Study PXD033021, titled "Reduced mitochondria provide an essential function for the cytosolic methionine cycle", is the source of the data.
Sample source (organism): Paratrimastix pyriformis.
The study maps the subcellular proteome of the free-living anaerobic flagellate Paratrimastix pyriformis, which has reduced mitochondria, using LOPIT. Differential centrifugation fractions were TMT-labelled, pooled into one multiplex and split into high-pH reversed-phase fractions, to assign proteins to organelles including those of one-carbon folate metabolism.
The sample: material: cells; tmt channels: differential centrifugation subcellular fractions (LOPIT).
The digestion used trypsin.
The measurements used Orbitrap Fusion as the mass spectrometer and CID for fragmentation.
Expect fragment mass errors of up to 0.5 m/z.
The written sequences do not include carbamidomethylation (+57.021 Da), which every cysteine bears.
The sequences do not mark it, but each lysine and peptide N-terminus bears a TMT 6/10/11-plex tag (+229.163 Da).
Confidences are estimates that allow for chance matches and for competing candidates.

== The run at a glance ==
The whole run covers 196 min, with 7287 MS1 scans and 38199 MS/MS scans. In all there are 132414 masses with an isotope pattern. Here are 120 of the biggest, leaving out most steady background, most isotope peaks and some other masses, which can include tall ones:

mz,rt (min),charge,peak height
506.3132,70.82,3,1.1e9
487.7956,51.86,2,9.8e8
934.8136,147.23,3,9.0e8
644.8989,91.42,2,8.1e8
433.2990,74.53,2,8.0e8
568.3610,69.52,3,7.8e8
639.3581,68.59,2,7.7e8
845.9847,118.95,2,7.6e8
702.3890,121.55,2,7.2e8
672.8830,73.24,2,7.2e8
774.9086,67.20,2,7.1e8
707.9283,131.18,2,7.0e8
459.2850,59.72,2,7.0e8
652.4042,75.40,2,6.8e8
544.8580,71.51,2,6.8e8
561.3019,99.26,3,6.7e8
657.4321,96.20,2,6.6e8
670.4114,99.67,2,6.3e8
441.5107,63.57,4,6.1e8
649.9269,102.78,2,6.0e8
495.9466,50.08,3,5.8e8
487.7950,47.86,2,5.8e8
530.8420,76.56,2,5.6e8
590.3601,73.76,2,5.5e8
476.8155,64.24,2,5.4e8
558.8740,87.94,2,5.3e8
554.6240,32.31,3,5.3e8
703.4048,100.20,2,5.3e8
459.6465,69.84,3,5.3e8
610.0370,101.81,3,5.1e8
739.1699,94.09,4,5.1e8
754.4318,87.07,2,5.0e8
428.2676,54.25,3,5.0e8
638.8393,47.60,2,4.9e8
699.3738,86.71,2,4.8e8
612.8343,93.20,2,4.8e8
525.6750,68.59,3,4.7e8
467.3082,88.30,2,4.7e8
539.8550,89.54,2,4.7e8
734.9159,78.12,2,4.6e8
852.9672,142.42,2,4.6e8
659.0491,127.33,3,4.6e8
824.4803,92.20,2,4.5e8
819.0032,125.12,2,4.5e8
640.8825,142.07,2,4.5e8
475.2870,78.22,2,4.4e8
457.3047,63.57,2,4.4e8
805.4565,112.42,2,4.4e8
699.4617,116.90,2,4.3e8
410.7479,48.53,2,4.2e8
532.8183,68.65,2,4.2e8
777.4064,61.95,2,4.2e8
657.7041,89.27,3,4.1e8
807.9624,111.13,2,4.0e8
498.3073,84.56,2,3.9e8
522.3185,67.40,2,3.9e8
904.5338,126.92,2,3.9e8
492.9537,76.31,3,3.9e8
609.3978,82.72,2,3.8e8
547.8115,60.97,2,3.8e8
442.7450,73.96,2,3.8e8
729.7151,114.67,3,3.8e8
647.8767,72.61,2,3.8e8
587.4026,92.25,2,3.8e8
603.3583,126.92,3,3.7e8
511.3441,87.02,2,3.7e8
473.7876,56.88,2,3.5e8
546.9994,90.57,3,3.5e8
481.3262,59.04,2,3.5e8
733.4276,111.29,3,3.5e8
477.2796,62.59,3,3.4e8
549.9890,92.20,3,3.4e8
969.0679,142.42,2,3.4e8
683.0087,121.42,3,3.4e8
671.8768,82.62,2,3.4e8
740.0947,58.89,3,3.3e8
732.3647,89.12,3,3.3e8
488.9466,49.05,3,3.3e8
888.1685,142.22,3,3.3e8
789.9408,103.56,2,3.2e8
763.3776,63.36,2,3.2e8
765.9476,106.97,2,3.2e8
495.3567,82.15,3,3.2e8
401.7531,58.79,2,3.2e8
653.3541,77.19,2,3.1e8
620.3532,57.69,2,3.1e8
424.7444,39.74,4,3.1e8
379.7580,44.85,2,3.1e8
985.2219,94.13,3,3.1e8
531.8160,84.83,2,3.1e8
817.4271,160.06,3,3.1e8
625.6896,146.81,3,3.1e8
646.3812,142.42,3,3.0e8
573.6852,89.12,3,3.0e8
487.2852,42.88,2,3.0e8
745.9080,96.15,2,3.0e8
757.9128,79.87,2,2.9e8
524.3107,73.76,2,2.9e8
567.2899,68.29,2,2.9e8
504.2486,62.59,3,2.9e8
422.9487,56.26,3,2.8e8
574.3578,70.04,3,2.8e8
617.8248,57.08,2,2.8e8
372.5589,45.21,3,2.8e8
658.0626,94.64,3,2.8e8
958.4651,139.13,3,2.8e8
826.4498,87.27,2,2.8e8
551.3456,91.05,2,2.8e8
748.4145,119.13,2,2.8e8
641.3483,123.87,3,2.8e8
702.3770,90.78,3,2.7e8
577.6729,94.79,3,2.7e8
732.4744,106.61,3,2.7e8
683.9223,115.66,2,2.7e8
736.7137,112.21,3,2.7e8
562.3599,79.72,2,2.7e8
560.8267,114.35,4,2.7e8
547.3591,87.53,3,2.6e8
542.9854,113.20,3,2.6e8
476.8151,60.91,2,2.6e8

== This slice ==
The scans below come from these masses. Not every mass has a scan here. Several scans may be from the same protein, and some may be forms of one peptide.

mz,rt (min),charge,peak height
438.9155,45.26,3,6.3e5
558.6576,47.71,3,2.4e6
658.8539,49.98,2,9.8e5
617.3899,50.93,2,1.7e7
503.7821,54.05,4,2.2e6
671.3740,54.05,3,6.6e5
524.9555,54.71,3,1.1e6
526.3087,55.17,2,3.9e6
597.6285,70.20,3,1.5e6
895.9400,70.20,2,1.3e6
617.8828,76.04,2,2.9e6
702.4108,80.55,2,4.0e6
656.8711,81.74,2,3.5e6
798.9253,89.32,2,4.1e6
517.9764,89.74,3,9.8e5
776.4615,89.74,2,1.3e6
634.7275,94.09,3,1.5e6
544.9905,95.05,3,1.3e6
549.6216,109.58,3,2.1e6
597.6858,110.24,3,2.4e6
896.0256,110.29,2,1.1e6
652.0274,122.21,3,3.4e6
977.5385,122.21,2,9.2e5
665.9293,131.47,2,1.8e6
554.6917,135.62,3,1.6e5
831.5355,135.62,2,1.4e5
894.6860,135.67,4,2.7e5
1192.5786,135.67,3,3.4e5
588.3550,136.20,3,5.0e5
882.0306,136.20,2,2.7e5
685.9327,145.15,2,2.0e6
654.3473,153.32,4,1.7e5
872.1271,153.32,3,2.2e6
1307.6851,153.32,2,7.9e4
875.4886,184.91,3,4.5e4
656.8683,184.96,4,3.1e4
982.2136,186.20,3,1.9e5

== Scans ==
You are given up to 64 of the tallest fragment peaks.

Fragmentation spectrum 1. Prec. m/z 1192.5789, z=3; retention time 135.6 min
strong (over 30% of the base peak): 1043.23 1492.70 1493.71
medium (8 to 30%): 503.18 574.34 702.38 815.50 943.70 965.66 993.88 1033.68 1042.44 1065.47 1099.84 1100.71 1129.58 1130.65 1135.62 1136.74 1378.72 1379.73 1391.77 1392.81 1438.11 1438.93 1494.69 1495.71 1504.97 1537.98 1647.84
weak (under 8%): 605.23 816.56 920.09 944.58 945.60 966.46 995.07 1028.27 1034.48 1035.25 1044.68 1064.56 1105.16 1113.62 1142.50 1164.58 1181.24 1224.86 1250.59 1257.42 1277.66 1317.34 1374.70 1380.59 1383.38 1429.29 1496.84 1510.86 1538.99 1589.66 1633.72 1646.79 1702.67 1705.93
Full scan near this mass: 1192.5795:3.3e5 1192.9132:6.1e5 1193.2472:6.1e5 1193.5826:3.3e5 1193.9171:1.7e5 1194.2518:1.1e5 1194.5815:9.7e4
Annotation: b11 1492.70; y18++ 1042.44; b10 1378.72; b4 or y6 702.38; b8 1135.62; y8 943.70; y7 815.50; y16++ 965.66; y17++ 993.88; y11 1391.77; y18-H2O++ 1033.68; y19++ 1099.84; b10 isotope 1379.73; y25++ or b23++ 1438.11; y5 574.34; y9 1129.58; y12 1504.97; b8 isotope 1136.74; y11 isotope 1392.81; y9 isotope 1130.65; y7 isotope 816.56; y8 isotope 944.58; b21++ 1317.34; b7 1064.56; b13 1646.79; b12 1589.66; b3 605.23; y11-NH3 1374.70
Hits:
* QCSPQYAANENPGPQAELDFWQLQATNLR (confidence 99%)

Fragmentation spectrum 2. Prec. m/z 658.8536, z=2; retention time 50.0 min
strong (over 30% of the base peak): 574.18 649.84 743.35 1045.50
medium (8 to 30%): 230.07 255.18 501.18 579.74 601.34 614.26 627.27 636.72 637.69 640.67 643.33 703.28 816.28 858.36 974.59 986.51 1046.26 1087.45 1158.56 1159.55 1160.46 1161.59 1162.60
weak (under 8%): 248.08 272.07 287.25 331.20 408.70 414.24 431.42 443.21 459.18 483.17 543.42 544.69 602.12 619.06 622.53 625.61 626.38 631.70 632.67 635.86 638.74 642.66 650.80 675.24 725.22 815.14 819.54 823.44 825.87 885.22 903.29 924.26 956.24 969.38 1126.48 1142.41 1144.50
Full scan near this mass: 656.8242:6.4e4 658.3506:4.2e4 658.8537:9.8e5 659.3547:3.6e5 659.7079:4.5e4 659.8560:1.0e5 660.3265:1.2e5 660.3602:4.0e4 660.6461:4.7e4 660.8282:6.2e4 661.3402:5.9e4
Annotation: y7 743.35; b3 574.18; precursor-H2O++ 649.84; b8 1045.50; y6 614.26; b4 703.28; y2-NH3 255.18; b5 816.28; y9 986.51; y5 501.18; y8 858.36; y2 272.07; b6 903.29; y4 414.24; b2 459.18; b1 331.20; a4 675.24; b9 1142.41; y5-H2O 483.17; y9-NH3 969.38
Hits:
* TQDEISAAPR (confidence 99%)

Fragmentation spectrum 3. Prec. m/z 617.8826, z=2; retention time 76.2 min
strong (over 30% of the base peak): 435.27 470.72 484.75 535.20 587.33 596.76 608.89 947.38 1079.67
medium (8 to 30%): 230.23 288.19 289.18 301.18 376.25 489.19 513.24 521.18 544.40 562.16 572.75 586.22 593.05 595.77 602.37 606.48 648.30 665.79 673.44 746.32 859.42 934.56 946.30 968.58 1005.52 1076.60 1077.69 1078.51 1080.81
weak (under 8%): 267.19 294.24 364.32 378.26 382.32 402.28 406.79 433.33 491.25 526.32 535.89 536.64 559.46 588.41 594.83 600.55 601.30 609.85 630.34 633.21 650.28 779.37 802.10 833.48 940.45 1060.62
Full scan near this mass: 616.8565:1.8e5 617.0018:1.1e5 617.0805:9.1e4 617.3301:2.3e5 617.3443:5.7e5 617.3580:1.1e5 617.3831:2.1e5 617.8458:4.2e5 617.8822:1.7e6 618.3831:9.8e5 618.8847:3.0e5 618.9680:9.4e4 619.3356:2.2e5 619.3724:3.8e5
Annotation: precursor-H2O++ 608.89; b3-H2O 544.40; y1 376.25; y6 934.56; b5 746.32; b6 859.42; y3 602.37; y4 673.44; y2 489.19; b3 562.16; b1 301.18; b4 633.21; y5 833.48; b2 402.28
Hits:
* ATCALLK (confidence 90%)

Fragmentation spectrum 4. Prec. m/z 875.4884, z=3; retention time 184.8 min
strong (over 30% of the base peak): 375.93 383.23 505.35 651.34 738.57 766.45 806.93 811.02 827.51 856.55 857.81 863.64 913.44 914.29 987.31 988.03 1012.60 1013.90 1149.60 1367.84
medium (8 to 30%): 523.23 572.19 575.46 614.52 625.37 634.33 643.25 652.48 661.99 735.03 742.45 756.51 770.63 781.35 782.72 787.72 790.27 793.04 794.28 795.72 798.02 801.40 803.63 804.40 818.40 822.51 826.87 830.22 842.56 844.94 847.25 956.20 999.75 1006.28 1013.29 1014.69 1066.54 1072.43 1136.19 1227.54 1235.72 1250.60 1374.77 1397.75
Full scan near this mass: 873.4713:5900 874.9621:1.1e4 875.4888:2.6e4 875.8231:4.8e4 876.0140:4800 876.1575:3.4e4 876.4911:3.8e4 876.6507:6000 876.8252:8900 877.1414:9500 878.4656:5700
Annotation: y5 913.44; y3 651.34; y2-H2O 505.35; b14++ 856.55; b16++ 987.31; y6 1012.60; y4 766.45; b13++ 806.93; y5 isotope 914.29; b12++ 738.57; b6 827.51; y7 1149.60; y1 375.93; y2 523.23; b4 643.25; y8 1250.60; y7++ 575.46; b13-H2O++ 798.02; y3 isotope 652.48; b5 756.51; b10 1227.54; y9 1397.75; b10++ 614.52; b3 572.19; b11 1374.77; y10++ 735.03; b4-H2O 625.37; y3-NH3 634.33
Hits:
* LQTAIATVEAFTHVFDQFK (confidence 99%)

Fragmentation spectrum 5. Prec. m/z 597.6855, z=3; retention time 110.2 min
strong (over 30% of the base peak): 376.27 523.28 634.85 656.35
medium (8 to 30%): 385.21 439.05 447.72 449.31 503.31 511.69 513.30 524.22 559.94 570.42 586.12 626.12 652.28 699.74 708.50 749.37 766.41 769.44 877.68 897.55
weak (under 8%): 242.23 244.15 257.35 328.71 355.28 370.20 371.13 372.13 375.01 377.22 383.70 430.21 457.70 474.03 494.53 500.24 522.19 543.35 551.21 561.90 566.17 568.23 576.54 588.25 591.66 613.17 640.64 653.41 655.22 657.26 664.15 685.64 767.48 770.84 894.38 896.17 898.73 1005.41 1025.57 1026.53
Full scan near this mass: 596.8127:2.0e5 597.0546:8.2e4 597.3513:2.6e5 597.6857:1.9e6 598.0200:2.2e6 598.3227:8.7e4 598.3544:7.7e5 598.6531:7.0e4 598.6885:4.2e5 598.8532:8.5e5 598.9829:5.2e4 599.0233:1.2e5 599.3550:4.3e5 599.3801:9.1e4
Annotation: b9++ 634.85; y2 523.28; y1 376.27; b4 656.35; b5 769.44; b6 897.55; b8++ 570.42; y3 652.28; b7++ 513.30; b10++ 708.50; b5++ 385.21; y5++ 447.72; y4 766.41; y6++ 511.69; y2 isotope 524.22; b6++ 449.31; y4-NH3 749.37; y7++ 568.23; b7 1025.57; b4 isotope 657.26; b3 543.35; y5 894.38; b6 isotope 898.73; y4++ 383.70; y3 isotope 653.41; y1 isotope 377.22; b2 430.21; b7 isotope 1026.53; y4 isotope 767.48
Hits:
* AELILQQNEFK (confidence 99%)

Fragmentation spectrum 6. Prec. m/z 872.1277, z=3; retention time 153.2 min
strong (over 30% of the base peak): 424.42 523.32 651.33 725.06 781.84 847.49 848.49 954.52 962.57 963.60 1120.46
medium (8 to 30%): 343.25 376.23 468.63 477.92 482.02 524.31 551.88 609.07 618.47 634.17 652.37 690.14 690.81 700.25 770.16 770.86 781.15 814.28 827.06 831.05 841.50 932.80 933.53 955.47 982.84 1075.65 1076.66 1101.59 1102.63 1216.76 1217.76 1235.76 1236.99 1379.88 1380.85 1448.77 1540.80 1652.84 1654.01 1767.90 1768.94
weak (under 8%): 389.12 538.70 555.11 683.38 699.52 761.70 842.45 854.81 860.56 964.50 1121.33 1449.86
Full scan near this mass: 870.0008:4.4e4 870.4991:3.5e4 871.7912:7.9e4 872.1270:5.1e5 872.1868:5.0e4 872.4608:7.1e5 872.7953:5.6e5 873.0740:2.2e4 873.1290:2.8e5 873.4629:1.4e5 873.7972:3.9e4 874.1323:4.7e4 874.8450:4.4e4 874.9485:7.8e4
Annotation: y6 962.57; y5 847.49; y6 isotope 963.60; b17++ 1120.46; y2 523.32; b7 954.52; y3 651.33; y5++ 424.42; y5 isotope 848.49; y1 376.23; b7 isotope 955.47; b9 1216.76; b13 isotope 1768.94; y7 1075.65; b12++ 827.06; y6++ 482.02; b9 isotope 1217.76; b7++ 477.92; y11++ 831.05; b8 1101.59; b10++ or y9-H2O++ 690.81; b13 1767.90; b11++ 770.86; b9++ 609.07; y2 isotope 524.31; y7 isotope 1076.66; b15++ 982.84; y9++ 700.25; b8 isotope 1102.63; b1 343.25; y8 1235.76; b14++ 932.80; b12 1652.84; y3 isotope 652.37; y8++ 618.47; b6 841.50; y7++ 538.70; b6 isotope 842.45; b4 683.38
Hits:
* LPDQGTIFDYCIDPVQFK (confidence 99%)

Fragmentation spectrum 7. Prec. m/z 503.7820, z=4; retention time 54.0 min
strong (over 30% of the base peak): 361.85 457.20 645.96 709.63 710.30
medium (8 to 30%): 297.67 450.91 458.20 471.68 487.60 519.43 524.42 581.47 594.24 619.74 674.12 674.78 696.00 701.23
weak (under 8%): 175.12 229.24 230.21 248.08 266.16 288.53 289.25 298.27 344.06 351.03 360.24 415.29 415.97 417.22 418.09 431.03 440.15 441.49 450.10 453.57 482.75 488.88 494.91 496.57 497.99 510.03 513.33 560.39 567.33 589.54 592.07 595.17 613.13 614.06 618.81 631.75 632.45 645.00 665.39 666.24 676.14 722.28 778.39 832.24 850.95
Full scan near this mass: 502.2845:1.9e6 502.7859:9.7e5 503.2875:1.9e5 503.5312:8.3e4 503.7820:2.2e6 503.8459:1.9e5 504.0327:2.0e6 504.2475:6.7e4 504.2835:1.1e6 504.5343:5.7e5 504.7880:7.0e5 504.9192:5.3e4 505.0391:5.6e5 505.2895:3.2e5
Annotation: y4 457.20; b9++ 710.30; b7++ 645.96; y7++ 361.85; b8++ 674.78; b6++ 581.47; y4 isotope 458.20; y5++ 297.67; b10+++ 519.43; b5++ 524.42; y5 594.24; b4++ 450.91; y6 665.39; y5 isotope 595.17; y7 722.28; b10++ 778.39; y6 isotope 666.24; y3 360.24; y1 175.12
Hits:
* KLEAFNEGAHPNAR (confidence 99%)

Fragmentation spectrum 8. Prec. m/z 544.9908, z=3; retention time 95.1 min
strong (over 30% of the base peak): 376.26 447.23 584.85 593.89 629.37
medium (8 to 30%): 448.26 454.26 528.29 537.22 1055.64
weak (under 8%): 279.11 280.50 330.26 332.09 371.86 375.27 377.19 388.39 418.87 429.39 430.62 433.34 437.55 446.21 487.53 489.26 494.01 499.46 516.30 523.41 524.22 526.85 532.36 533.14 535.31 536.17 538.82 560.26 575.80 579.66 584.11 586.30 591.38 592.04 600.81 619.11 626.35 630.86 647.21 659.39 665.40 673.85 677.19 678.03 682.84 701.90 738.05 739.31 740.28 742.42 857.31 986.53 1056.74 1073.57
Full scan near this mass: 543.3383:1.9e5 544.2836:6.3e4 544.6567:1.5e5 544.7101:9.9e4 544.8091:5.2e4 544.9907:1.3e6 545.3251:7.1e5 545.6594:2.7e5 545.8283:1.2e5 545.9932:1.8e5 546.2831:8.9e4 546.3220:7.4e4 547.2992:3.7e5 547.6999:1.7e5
Annotation: b9-H2O++ 584.85; y2 447.23; b9++ 593.89; b4 or b10++ 629.37; y1 376.26; b8-H2O++ 528.29; y2 isotope 448.26; b8++ 537.22; b8-H2O 1055.64; y6++ 446.21; b5 742.42; y1 isotope 377.19; b8 1073.57; b5++ 371.86; b7 986.53; b8-H2O isotope 1056.74; b3 516.30
Hits:
* TGQLLDESIAK (confidence 99%)

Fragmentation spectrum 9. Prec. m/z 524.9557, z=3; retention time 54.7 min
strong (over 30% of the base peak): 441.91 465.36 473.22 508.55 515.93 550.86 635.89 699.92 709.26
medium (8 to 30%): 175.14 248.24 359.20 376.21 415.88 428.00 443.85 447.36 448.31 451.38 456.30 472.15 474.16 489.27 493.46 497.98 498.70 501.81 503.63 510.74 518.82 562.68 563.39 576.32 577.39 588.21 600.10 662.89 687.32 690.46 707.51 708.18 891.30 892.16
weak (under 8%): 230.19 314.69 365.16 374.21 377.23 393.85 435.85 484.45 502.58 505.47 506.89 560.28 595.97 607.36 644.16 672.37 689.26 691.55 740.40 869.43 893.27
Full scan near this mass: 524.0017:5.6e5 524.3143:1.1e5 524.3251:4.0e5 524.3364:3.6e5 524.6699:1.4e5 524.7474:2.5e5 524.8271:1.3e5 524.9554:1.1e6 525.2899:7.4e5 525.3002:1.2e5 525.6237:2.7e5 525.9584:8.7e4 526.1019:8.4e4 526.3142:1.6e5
Annotation: b7++ 550.86; y4 or y8++ 473.22; b10++ 699.92; b9++ 635.89; b5++ 443.85; y5 588.21; y4-NH3 456.30; y6 687.32; b6++ 493.46; y1 175.14; b2 472.15; b5-NH3 869.43; y3 374.21; b6-H2O++ 484.45; b3++ 314.69; b4-NH3 740.40
Hits:
* LEREEVDVAQR (confidence 99%)

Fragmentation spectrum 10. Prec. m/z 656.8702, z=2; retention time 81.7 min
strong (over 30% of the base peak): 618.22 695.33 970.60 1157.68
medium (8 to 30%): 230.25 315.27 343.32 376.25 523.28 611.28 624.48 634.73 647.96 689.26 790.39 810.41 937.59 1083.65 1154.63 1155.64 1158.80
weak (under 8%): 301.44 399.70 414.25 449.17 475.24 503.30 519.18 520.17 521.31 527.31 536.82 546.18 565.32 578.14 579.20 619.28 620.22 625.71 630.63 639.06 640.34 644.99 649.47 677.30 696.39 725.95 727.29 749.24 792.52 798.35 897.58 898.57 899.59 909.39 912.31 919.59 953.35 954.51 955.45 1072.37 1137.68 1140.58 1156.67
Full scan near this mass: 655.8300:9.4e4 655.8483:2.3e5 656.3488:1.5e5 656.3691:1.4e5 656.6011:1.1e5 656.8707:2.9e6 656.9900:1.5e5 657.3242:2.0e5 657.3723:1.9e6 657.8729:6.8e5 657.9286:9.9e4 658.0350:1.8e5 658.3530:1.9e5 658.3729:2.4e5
Annotation: b3 618.22; y4 695.33; y6 970.60; precursor-H2O++ 647.96; y3 624.48; y1 376.25; b1 343.32; y2 523.28; a1 315.27; y5 810.41; b4 689.26; b6 937.59; b5 790.39; b2 503.30; y4 isotope 696.39; b3 isotope 619.28; y5-H2O 792.52; y6-NH3 953.35; b6-H2O 919.59; y4-H2O 677.30; y6-NH3 isotope 954.51; a2 475.24
Hits:
* ICDATFK (confidence 99%)

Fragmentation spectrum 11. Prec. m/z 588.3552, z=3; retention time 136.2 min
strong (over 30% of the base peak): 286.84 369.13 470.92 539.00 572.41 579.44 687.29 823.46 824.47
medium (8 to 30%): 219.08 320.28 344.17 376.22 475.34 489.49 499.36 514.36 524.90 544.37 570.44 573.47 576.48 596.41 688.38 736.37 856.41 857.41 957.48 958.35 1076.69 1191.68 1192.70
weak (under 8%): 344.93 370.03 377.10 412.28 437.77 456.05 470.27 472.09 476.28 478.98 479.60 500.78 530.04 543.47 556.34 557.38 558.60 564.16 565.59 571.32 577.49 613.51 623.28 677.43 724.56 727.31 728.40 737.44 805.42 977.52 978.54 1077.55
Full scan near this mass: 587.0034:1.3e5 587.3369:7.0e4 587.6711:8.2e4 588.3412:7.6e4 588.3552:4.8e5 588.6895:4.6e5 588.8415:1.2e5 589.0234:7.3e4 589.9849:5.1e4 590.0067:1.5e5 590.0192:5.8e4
Annotation: y7++ 470.92; y3 572.41; b8++ 539.00; b5 823.46; y3++ 286.84; y4 687.29; b5 isotope 824.47; y4++ 344.17; y1 376.22; b9 1191.68; y3 isotope 573.47; y4 isotope 688.38; b4 736.37; b9 isotope 1192.70; y8++ 514.36; b7++ 489.49; b8 1076.69; b9++ 596.41; y2 475.34; b4 isotope 737.44; b7 977.52; b3 623.28; b8 isotope 1077.55; b5-H2O 805.42
Hits:
* FFVLSPGVDPVK (confidence 99%)

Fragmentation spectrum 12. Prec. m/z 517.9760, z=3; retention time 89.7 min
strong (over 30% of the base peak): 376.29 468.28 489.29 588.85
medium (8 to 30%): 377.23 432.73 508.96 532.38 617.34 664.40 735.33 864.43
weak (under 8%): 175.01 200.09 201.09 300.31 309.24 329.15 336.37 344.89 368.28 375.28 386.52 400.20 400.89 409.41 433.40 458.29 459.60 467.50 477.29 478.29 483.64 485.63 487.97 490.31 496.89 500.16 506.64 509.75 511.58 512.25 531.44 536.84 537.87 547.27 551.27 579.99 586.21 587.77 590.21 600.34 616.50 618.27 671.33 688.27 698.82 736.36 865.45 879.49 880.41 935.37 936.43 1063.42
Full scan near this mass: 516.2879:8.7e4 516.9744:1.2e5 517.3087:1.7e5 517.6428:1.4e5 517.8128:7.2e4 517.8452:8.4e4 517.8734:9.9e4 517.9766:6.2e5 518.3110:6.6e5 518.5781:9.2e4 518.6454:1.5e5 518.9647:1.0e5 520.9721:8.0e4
Annotation: b9++ 588.85; y1 376.29; b7++ 468.28; y2 489.29; b6++ 432.73; b8++ 532.38; b6 864.43; y3 617.34; y1 isotope 377.23; b5 735.33; b4 664.40; b5++ 368.28; y2 isotope 490.31; y3++ 309.24; b7 935.37; b6 isotope 865.45; y5++ 409.41; y3 isotope 618.27; b8 1063.42; y5-H2O++ 400.20; y3-NH3 600.34; b3 551.27; b5 isotope 736.36; b7 isotope 936.43
Hits:
* TGYLAEAQLK (confidence 99%)

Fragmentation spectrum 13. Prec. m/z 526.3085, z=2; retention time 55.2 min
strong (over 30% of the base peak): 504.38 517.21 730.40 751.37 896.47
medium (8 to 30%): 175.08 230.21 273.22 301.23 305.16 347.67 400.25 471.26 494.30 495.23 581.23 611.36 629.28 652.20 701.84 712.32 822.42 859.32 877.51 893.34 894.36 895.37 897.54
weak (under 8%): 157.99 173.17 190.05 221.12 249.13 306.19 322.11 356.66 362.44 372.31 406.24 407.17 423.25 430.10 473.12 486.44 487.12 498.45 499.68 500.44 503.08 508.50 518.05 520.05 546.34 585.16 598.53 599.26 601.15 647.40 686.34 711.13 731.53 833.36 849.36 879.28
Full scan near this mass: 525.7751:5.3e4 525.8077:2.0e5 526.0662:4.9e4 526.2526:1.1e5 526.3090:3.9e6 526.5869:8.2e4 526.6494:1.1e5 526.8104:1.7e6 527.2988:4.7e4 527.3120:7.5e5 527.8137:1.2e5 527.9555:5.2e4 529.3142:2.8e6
Annotation: precursor-H2O++ 517.21; b6 730.40; y7 751.37; y6 652.20; b2 400.25; b1 301.23; b6-H2O 712.32; b7 877.51; b5 629.28; b3 471.26; y2-NH3 305.16; y1 175.08; y5 581.23; a1 273.22; b5-H2O 611.36; a2 372.31; y2 322.11; y1-NH3 157.99; y3-NH3 406.24; y3 423.25; b6 isotope 731.53
Hits:
* AVAGTTFR (confidence 99%)

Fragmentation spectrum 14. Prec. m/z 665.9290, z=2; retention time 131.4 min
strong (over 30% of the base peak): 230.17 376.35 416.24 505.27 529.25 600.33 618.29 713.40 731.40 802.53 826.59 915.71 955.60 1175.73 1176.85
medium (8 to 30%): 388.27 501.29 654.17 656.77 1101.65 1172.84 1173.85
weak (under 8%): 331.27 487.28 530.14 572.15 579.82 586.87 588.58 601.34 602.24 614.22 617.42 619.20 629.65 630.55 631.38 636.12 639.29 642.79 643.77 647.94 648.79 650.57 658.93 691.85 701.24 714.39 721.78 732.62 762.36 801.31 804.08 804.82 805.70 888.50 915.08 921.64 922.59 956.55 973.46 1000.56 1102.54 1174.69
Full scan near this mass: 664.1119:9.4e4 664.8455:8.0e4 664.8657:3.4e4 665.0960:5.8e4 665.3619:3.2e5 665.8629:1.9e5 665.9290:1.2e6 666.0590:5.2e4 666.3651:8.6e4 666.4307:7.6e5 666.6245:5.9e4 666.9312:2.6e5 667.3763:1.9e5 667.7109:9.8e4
Annotation: y5 802.53; y6 915.71; b1 416.24; b3 600.33; b2 529.25; y3 618.29; y1 376.35; y2 505.27; y4 731.40; b4 713.40; b5 826.59; b6 955.60; precursor-H2O++ 656.77; a1 388.27; a2 501.29; y3 isotope 619.20; b2 isotope 530.14; y2-H2O 487.28; b6 isotope 956.55
Hits:
* WLAILEK (confidence 45%)
* WIAILEK (confidence 25%)
* WIALLEK (confidence 25%)

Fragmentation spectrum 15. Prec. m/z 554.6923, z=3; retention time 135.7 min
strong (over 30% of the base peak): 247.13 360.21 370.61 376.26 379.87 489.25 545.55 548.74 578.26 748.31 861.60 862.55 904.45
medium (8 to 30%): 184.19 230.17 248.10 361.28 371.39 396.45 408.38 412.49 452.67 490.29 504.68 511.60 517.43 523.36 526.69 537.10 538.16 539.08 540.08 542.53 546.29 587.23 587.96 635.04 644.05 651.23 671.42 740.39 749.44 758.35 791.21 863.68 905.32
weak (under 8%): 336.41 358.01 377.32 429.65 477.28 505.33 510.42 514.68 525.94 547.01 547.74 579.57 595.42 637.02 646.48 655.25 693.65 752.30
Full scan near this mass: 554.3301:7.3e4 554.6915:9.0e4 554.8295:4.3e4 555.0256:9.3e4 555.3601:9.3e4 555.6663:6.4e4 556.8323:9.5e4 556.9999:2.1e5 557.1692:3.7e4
Annotation: b9-H2O++ 578.26; y5++ 379.87; b6 904.45; y1 376.26; y2 489.25; precursor-H2O+++ 548.74; b10++ 644.05; b6++ 452.67; b9++ 587.23; b10-H2O++ 635.04; y5 758.35; b5++ 396.45; b6 isotope 905.32; b5 791.21; y2 isotope 490.29; y1 isotope 377.32
Hits:
* VTTLFLPTAIK (confidence 95%)

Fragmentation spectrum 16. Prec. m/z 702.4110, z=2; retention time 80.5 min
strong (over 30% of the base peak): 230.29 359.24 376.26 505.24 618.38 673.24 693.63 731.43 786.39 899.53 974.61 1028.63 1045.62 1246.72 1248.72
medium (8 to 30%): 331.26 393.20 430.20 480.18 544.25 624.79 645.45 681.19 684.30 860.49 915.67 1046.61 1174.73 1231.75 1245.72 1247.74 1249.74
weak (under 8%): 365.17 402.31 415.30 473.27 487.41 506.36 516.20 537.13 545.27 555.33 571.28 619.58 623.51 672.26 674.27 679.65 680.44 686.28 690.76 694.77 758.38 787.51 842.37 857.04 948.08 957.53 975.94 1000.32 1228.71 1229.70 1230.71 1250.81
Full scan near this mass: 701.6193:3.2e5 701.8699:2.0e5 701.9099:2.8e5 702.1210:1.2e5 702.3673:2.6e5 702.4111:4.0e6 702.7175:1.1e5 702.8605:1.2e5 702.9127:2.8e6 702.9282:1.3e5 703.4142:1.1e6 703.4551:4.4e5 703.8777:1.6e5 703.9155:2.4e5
Annotation: precursor-H2O++ 693.63; y1 376.26; b7 1028.63; b4 673.24; b5 786.39; y4 731.43; y7 1045.62; b6 899.53; y3 618.38; y2 505.24; b1 359.24; y6 974.61; b3 544.25; y5 860.49; y7 isotope 1046.61; b2 430.20; a1 331.26; b4 isotope 674.27; a2 402.31; b3 isotope 545.27; a5 758.38; y6-NH3 957.53; b5 isotope 787.51; y2 isotope 506.36; y3 isotope 619.58; a3 516.20
Hits:
* EANELLEK (confidence 99%)

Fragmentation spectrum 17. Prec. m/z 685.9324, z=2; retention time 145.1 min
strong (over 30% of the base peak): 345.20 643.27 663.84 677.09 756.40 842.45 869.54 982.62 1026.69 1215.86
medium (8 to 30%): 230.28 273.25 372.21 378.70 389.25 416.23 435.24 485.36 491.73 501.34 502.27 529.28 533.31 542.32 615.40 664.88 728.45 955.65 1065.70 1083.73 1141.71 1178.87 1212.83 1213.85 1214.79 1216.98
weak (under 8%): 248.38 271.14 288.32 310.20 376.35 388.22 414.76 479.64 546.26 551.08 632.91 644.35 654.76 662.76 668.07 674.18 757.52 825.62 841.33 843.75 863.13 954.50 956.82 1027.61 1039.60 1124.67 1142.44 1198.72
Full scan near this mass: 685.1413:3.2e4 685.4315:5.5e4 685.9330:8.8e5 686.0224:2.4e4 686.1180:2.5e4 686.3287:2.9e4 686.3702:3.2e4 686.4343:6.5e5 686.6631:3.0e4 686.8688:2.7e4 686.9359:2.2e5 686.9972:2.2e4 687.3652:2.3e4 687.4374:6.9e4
Annotation: precursor-H2O++ 677.09; b5 756.40; b6 869.54; y9 1026.69; b7 982.62; b4 643.27; b1 345.20; y7 842.45; b2 416.23; b8 1083.73; y8 955.65; b8-H2O 1065.70; y5 or a4 615.40; b3 529.28; y6 728.45; y3-NH3 372.21; y4 502.27; a3 501.34; y4-NH3 485.36; y3 389.25; a2 388.22; y8 isotope 956.82; y9 isotope 1027.61; y2 288.32; y2-NH3 271.14; b5 isotope 757.52; b4 isotope 644.35
Hits:
* DALNLLLTLR (confidence 99%)

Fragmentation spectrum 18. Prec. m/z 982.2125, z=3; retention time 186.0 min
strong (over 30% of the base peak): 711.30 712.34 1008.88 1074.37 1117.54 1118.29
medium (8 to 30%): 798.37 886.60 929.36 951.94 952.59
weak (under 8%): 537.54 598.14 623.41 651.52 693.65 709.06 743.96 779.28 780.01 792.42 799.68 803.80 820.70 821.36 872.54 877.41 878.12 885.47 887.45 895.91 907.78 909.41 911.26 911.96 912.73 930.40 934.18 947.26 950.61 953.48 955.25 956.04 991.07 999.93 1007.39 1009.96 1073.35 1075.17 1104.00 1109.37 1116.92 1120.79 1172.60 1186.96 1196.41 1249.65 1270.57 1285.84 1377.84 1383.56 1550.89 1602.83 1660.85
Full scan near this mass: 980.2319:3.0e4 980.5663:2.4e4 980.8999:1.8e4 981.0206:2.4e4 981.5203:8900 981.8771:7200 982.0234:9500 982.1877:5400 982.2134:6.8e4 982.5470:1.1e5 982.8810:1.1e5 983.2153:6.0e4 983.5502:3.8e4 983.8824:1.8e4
Annotation: y7 711.30; b19++ 1008.88; b20++ 1074.37; y7 isotope 712.34; b21++ 1117.54; y8 798.37; b18++ 951.94; y9 929.36; y9 isotope 930.40; b4 598.14; b15++ 779.28; b6 792.42
Hits:
* SLPAPPPDVAAVAAATMILMSPPSGVVR (confidence 60%)

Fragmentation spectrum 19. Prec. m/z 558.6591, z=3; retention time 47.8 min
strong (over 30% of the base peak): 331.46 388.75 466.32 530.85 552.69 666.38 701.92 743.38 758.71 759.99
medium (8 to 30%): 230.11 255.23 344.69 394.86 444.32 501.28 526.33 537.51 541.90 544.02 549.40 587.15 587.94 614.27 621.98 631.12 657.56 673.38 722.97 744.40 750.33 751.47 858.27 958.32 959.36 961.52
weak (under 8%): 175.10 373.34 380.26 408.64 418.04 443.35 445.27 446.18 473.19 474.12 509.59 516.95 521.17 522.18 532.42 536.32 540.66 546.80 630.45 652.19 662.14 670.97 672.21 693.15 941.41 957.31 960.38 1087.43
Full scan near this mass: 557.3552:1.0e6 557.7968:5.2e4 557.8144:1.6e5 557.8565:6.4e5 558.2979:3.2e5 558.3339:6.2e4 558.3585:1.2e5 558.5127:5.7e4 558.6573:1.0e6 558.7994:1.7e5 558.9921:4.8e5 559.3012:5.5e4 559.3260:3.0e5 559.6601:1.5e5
Relative to scan 2, this peptide measures about 357.26 Da heavier. The peaks in common include scan 2's y5, y6, y7 and y8.
Annotation: b4++ 466.32; b9++ 701.92; b8++ 666.38; b5++ 530.85; y7 743.38; precursor-H2O+++ 552.69; y6 614.27; b8-H2O++ 657.56; b7++ 631.12; y5 501.28; y2-NH3 255.23; b6++ or b1 587.15; b7-H2O++ 621.98; b10++ 750.33; y7 isotope 744.40; b2++ 344.69; y8 858.27; y1 175.10; y10 1087.43
Hits:
* KTQDEISAAPR (confidence 99%)

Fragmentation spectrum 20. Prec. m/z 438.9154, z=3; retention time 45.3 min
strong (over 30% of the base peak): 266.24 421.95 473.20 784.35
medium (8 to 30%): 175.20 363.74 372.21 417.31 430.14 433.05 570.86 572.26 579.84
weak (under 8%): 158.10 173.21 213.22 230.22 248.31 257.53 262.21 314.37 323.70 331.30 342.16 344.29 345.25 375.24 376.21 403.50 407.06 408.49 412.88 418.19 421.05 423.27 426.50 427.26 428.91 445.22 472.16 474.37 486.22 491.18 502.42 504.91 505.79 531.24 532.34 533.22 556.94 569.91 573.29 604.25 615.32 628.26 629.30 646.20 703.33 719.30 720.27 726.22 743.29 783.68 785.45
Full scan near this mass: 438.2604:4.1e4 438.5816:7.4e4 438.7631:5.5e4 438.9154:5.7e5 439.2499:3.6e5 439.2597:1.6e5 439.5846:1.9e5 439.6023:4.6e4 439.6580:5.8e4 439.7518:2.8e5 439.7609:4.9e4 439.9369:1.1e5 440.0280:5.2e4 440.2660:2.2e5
Annotation: y4++ 266.24; y7++ 421.95; b2 473.20; b5 784.35; b8++ 570.86; b3 572.26; precursor-H2O+++ 433.05; y6++ 372.21; y1 175.20; b5 isotope 785.45; b2 isotope 474.37; b1 344.29; b3 isotope 573.29; y4 531.24; a2 445.22; y6 743.29
Hits:
* NEVPDSLRR (confidence 99%)

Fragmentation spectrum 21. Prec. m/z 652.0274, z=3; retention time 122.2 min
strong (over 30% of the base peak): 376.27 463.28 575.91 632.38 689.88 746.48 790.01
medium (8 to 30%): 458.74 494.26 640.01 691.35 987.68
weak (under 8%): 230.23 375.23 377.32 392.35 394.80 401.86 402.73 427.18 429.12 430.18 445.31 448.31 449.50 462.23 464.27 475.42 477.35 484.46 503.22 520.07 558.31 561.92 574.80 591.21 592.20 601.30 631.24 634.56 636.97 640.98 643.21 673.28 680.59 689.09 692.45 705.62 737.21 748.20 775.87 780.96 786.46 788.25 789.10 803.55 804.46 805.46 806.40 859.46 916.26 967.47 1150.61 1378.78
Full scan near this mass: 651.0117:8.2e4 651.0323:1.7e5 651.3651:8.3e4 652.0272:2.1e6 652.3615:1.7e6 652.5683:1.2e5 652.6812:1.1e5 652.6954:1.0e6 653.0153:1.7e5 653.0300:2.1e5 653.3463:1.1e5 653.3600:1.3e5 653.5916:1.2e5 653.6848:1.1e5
Annotation: y1 376.27; b12++ 746.48; b9++ 575.91; y2 463.28; b10++ 632.38; b11++ 689.88; y4 691.35; b8++ 494.26; b8 987.68; b7++ 458.74; y5 804.46; y2 isotope 464.27; b9 1150.61; b2 448.31; b6 859.46; y4 isotope 692.45; y9-H2O++ 574.80; y6++ 484.46; b11 1378.78; y6 967.47; y11++ 705.62; y5 isotope 805.46; b2 isotope 449.50
Hits:
* FAPDQAGAYLDLSK (confidence 99%)

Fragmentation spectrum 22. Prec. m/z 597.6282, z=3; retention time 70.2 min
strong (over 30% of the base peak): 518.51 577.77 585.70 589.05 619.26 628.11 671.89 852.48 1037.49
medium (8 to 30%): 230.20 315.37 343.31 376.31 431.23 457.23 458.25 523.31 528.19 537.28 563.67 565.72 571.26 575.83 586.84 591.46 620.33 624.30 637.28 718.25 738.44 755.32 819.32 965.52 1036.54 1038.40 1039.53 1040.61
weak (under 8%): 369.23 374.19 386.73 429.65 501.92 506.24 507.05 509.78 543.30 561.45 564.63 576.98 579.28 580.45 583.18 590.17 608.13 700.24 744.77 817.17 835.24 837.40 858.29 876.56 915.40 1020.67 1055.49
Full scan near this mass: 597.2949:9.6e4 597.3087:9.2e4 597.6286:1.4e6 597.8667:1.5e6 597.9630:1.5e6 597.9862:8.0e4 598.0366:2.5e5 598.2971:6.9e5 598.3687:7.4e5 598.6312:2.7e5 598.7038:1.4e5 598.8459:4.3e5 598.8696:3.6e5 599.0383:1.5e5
Annotation: b8-H2O++ 577.77; y6 619.26; b10-H2O++ 671.89; y5 or y10++ 518.51; b9++ 637.28; y4 431.23; b7++ 537.28; b7-H2O++ 528.19; b4 755.32; y10 1036.54; y7 718.25; b4-NH3 738.44; y8 819.32; y6 isotope 620.33; a3 580.45; y10-H2O++ 509.78; b12++ 744.77; y9 876.56; y3 374.19; b3 608.13; b7-H2O 1055.49; b5 915.40
Hits:
* YQSFCGTVTSGAQR (confidence 99%)

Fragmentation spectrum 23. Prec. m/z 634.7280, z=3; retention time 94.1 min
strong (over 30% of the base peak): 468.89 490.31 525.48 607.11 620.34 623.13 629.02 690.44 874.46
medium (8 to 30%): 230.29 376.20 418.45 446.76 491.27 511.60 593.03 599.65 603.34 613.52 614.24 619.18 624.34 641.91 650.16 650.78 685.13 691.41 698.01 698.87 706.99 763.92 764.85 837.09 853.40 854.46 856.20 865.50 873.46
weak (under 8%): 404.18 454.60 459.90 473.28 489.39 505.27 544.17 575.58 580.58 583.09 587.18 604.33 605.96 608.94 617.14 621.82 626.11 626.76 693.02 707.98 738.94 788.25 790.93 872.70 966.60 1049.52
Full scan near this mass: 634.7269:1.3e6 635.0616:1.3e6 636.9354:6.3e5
Annotation: b6++ 607.11; b5++ 525.48; y2 490.31; y4 690.44; precursor-H2O+++ 629.02; b4++ 468.89; b7++ 650.78; y5 853.40; y3 603.34; b8-H2O++ 698.01; y4 isotope 691.41; b9++ 763.92; b8++ 706.99; b3++ or y5-H2O++ 418.45; y5 isotope 854.46; y1 376.20; y2 isotope 491.27; y3 isotope 604.33; y6 966.60; y2-NH3 473.28
Hits:
* KFTTLYSLNK (confidence 99%)

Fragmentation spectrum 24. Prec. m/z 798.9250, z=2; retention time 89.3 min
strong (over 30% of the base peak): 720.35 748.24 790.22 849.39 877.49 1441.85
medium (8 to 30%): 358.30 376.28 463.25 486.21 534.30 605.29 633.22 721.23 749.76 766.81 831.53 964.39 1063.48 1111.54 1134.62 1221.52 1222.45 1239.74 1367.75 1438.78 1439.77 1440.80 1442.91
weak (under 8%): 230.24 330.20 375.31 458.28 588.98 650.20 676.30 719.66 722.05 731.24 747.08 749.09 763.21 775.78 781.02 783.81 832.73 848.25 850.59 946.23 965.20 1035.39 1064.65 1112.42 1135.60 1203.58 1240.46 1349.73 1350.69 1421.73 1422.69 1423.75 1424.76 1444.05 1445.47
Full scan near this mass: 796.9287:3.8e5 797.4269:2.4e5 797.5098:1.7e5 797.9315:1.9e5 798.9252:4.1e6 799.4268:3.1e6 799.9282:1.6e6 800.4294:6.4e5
Annotation: b4 748.24; y5 849.39; precursor-H2O++ 790.22; b5 877.49; y4 720.35; y8 1239.74; y3 534.30; b7 1134.62; b2 486.21; y7 1111.54; y2 463.25; b1 or y1-H2O 358.30; b6 1063.48; y6 964.39; y1 376.28; b8 1221.52; b3 633.22; b8 isotope 1222.45; y4 isotope 721.23; a3 605.29; a1 330.20; a6 1035.39; y6 isotope 965.20; b6 isotope 1064.65; a2 458.28; b8-H2O 1203.58; b4-NH3 731.24; b4 isotope 749.09; y7 isotope 1112.42; b7 isotope 1135.60
Hits:
* QQFDEWASK (confidence 99%)

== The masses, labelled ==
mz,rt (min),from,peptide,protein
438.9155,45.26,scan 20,NEVPDSLRR,Dynein heavy chain 17 (A0ABQ8UEL3)
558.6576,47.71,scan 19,KTQDEISAAPR,Dynein heavy chain 17 (A0ABQ8UEL3)
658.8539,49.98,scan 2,TQDEISAAPR,Dynein heavy chain 17 (A0ABQ8UEL3)
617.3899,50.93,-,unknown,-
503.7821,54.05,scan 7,KLEAFNEGAHPNAR,Dynein heavy chain 17 (A0ABQ8UEL3)
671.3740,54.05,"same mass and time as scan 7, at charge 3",KLEAFNEGAHPNAR,Dynein heavy chain 17 (A0ABQ8UEL3)
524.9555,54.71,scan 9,LEREEVDVAQR,Dynein heavy chain 17 (A0ABQ8UEL3)
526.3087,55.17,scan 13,AVAGTTFR,Dynein heavy chain 17 (A0ABQ8UEL3)
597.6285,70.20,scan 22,YQSFCGTVTSGAQR,Dynein heavy chain 17 (A0ABQ8UEL3)
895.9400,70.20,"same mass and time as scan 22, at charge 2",YQSFCGTVTSGAQR,Dynein heavy chain 17 (A0ABQ8UEL3)
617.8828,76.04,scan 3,ATCALLK,Dynein heavy chain 17 (A0ABQ8UEL3)
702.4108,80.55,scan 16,EANELLEK,Dynein heavy chain 17 (A0ABQ8UEL3)
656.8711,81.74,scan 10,ICDATFK,Dynein heavy chain 17 (A0ABQ8UEL3)
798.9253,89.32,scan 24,QQFDEWASK,Dynein heavy chain 17 (A0ABQ8UEL3)
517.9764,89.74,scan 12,TGYLAEAQLK,Dynein heavy chain 17 (A0ABQ8UEL3)
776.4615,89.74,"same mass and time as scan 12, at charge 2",TGYLAEAQLK,Dynein heavy chain 17 (A0ABQ8UEL3)
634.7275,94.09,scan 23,KFTTLYSLNK,Dynein heavy chain 17 (A0ABQ8UEL3)
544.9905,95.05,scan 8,TGQLLDESIAK,Dynein heavy chain 17 (A0ABQ8UEL3)
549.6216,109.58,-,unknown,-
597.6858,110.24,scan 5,AELILQQNEFK,Dynein heavy chain 17 (A0ABQ8UEL3)
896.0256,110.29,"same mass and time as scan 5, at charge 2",AELILQQNEFK,Dynein heavy chain 17 (A0ABQ8UEL3)
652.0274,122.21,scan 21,FAPDQAGAYLDLSK,Dynein heavy chain 17 (A0ABQ8UEL3)
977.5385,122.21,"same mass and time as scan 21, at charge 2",FAPDQAGAYLDLSK,Dynein heavy chain 17 (A0ABQ8UEL3)
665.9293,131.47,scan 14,WLAILEK (I or L uncertain),Dynein heavy chain 17 (A0ABQ8UEL3)
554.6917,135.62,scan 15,VTTLFLPTAIK,Dynein heavy chain 17 (A0ABQ8UEL3)
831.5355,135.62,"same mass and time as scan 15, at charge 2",VTTLFLPTAIK,Dynein heavy chain 17 (A0ABQ8UEL3)
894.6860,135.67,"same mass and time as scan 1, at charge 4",QCSPQYAANENPGPQAELDFWQLQATNLR,Dynein heavy chain 17 (A0ABQ8UEL3)
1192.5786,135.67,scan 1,QCSPQYAANENPGPQAELDFWQLQATNLR,Dynein heavy chain 17 (A0ABQ8UEL3)
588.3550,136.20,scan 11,FFVLSPGVDPVK,Dynein heavy chain 17 (A0ABQ8UEL3)
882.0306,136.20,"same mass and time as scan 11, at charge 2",FFVLSPGVDPVK,Dynein heavy chain 17 (A0ABQ8UEL3)
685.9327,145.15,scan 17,DALNLLLTLR,Dynein heavy chain 17 (A0ABQ8UEL3)
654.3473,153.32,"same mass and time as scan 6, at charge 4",LPDQGTIFDYCIDPVQFK,Dynein heavy chain 17 (A0ABQ8UEL3)
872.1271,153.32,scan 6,LPDQGTIFDYCIDPVQFK,Dynein heavy chain 17 (A0ABQ8UEL3)
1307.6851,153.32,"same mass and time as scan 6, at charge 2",LPDQGTIFDYCIDPVQFK,Dynein heavy chain 17 (A0ABQ8UEL3)
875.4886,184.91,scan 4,LQTAIATVEAFTHVFDQFK,Dynein heavy chain 17 (A0ABQ8UEL3)
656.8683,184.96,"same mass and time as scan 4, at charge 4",LQTAIATVEAFTHVFDQFK,Dynein heavy chain 17 (A0ABQ8UEL3)
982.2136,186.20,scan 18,SLPAPPPDVAAVAAATMILMSPPSGVVR (uncertain),"Dynein heavy chain 17 (A0ABQ8UEL3), if the peptide is right"

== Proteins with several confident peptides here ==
- Scans 1, 2, 3, 4, 5, 6, 7, 8, 9, 10, 11, 12, 13, 14, 15, 16, 17, 19, 20, 21, 22, 23 and 24: 23 peptides of Dynein heavy chain 17 (PAPYR_7802, A0ABQ8UEL3). These scans cover residues 239-267, 327-340, 392-419, 658-666, 854-867, 948-955, 1014-1024, 1215-1224, 1239-1245, 1954-1960, 2153-2162, 2621-2638, 2847-2857, 3317-3327, 3330-3337, 3829-3839, 4173-4184, 4240-4260, 4733-4743 and 4762-4771 of its 4837 residues. Scan 18 may belong here too.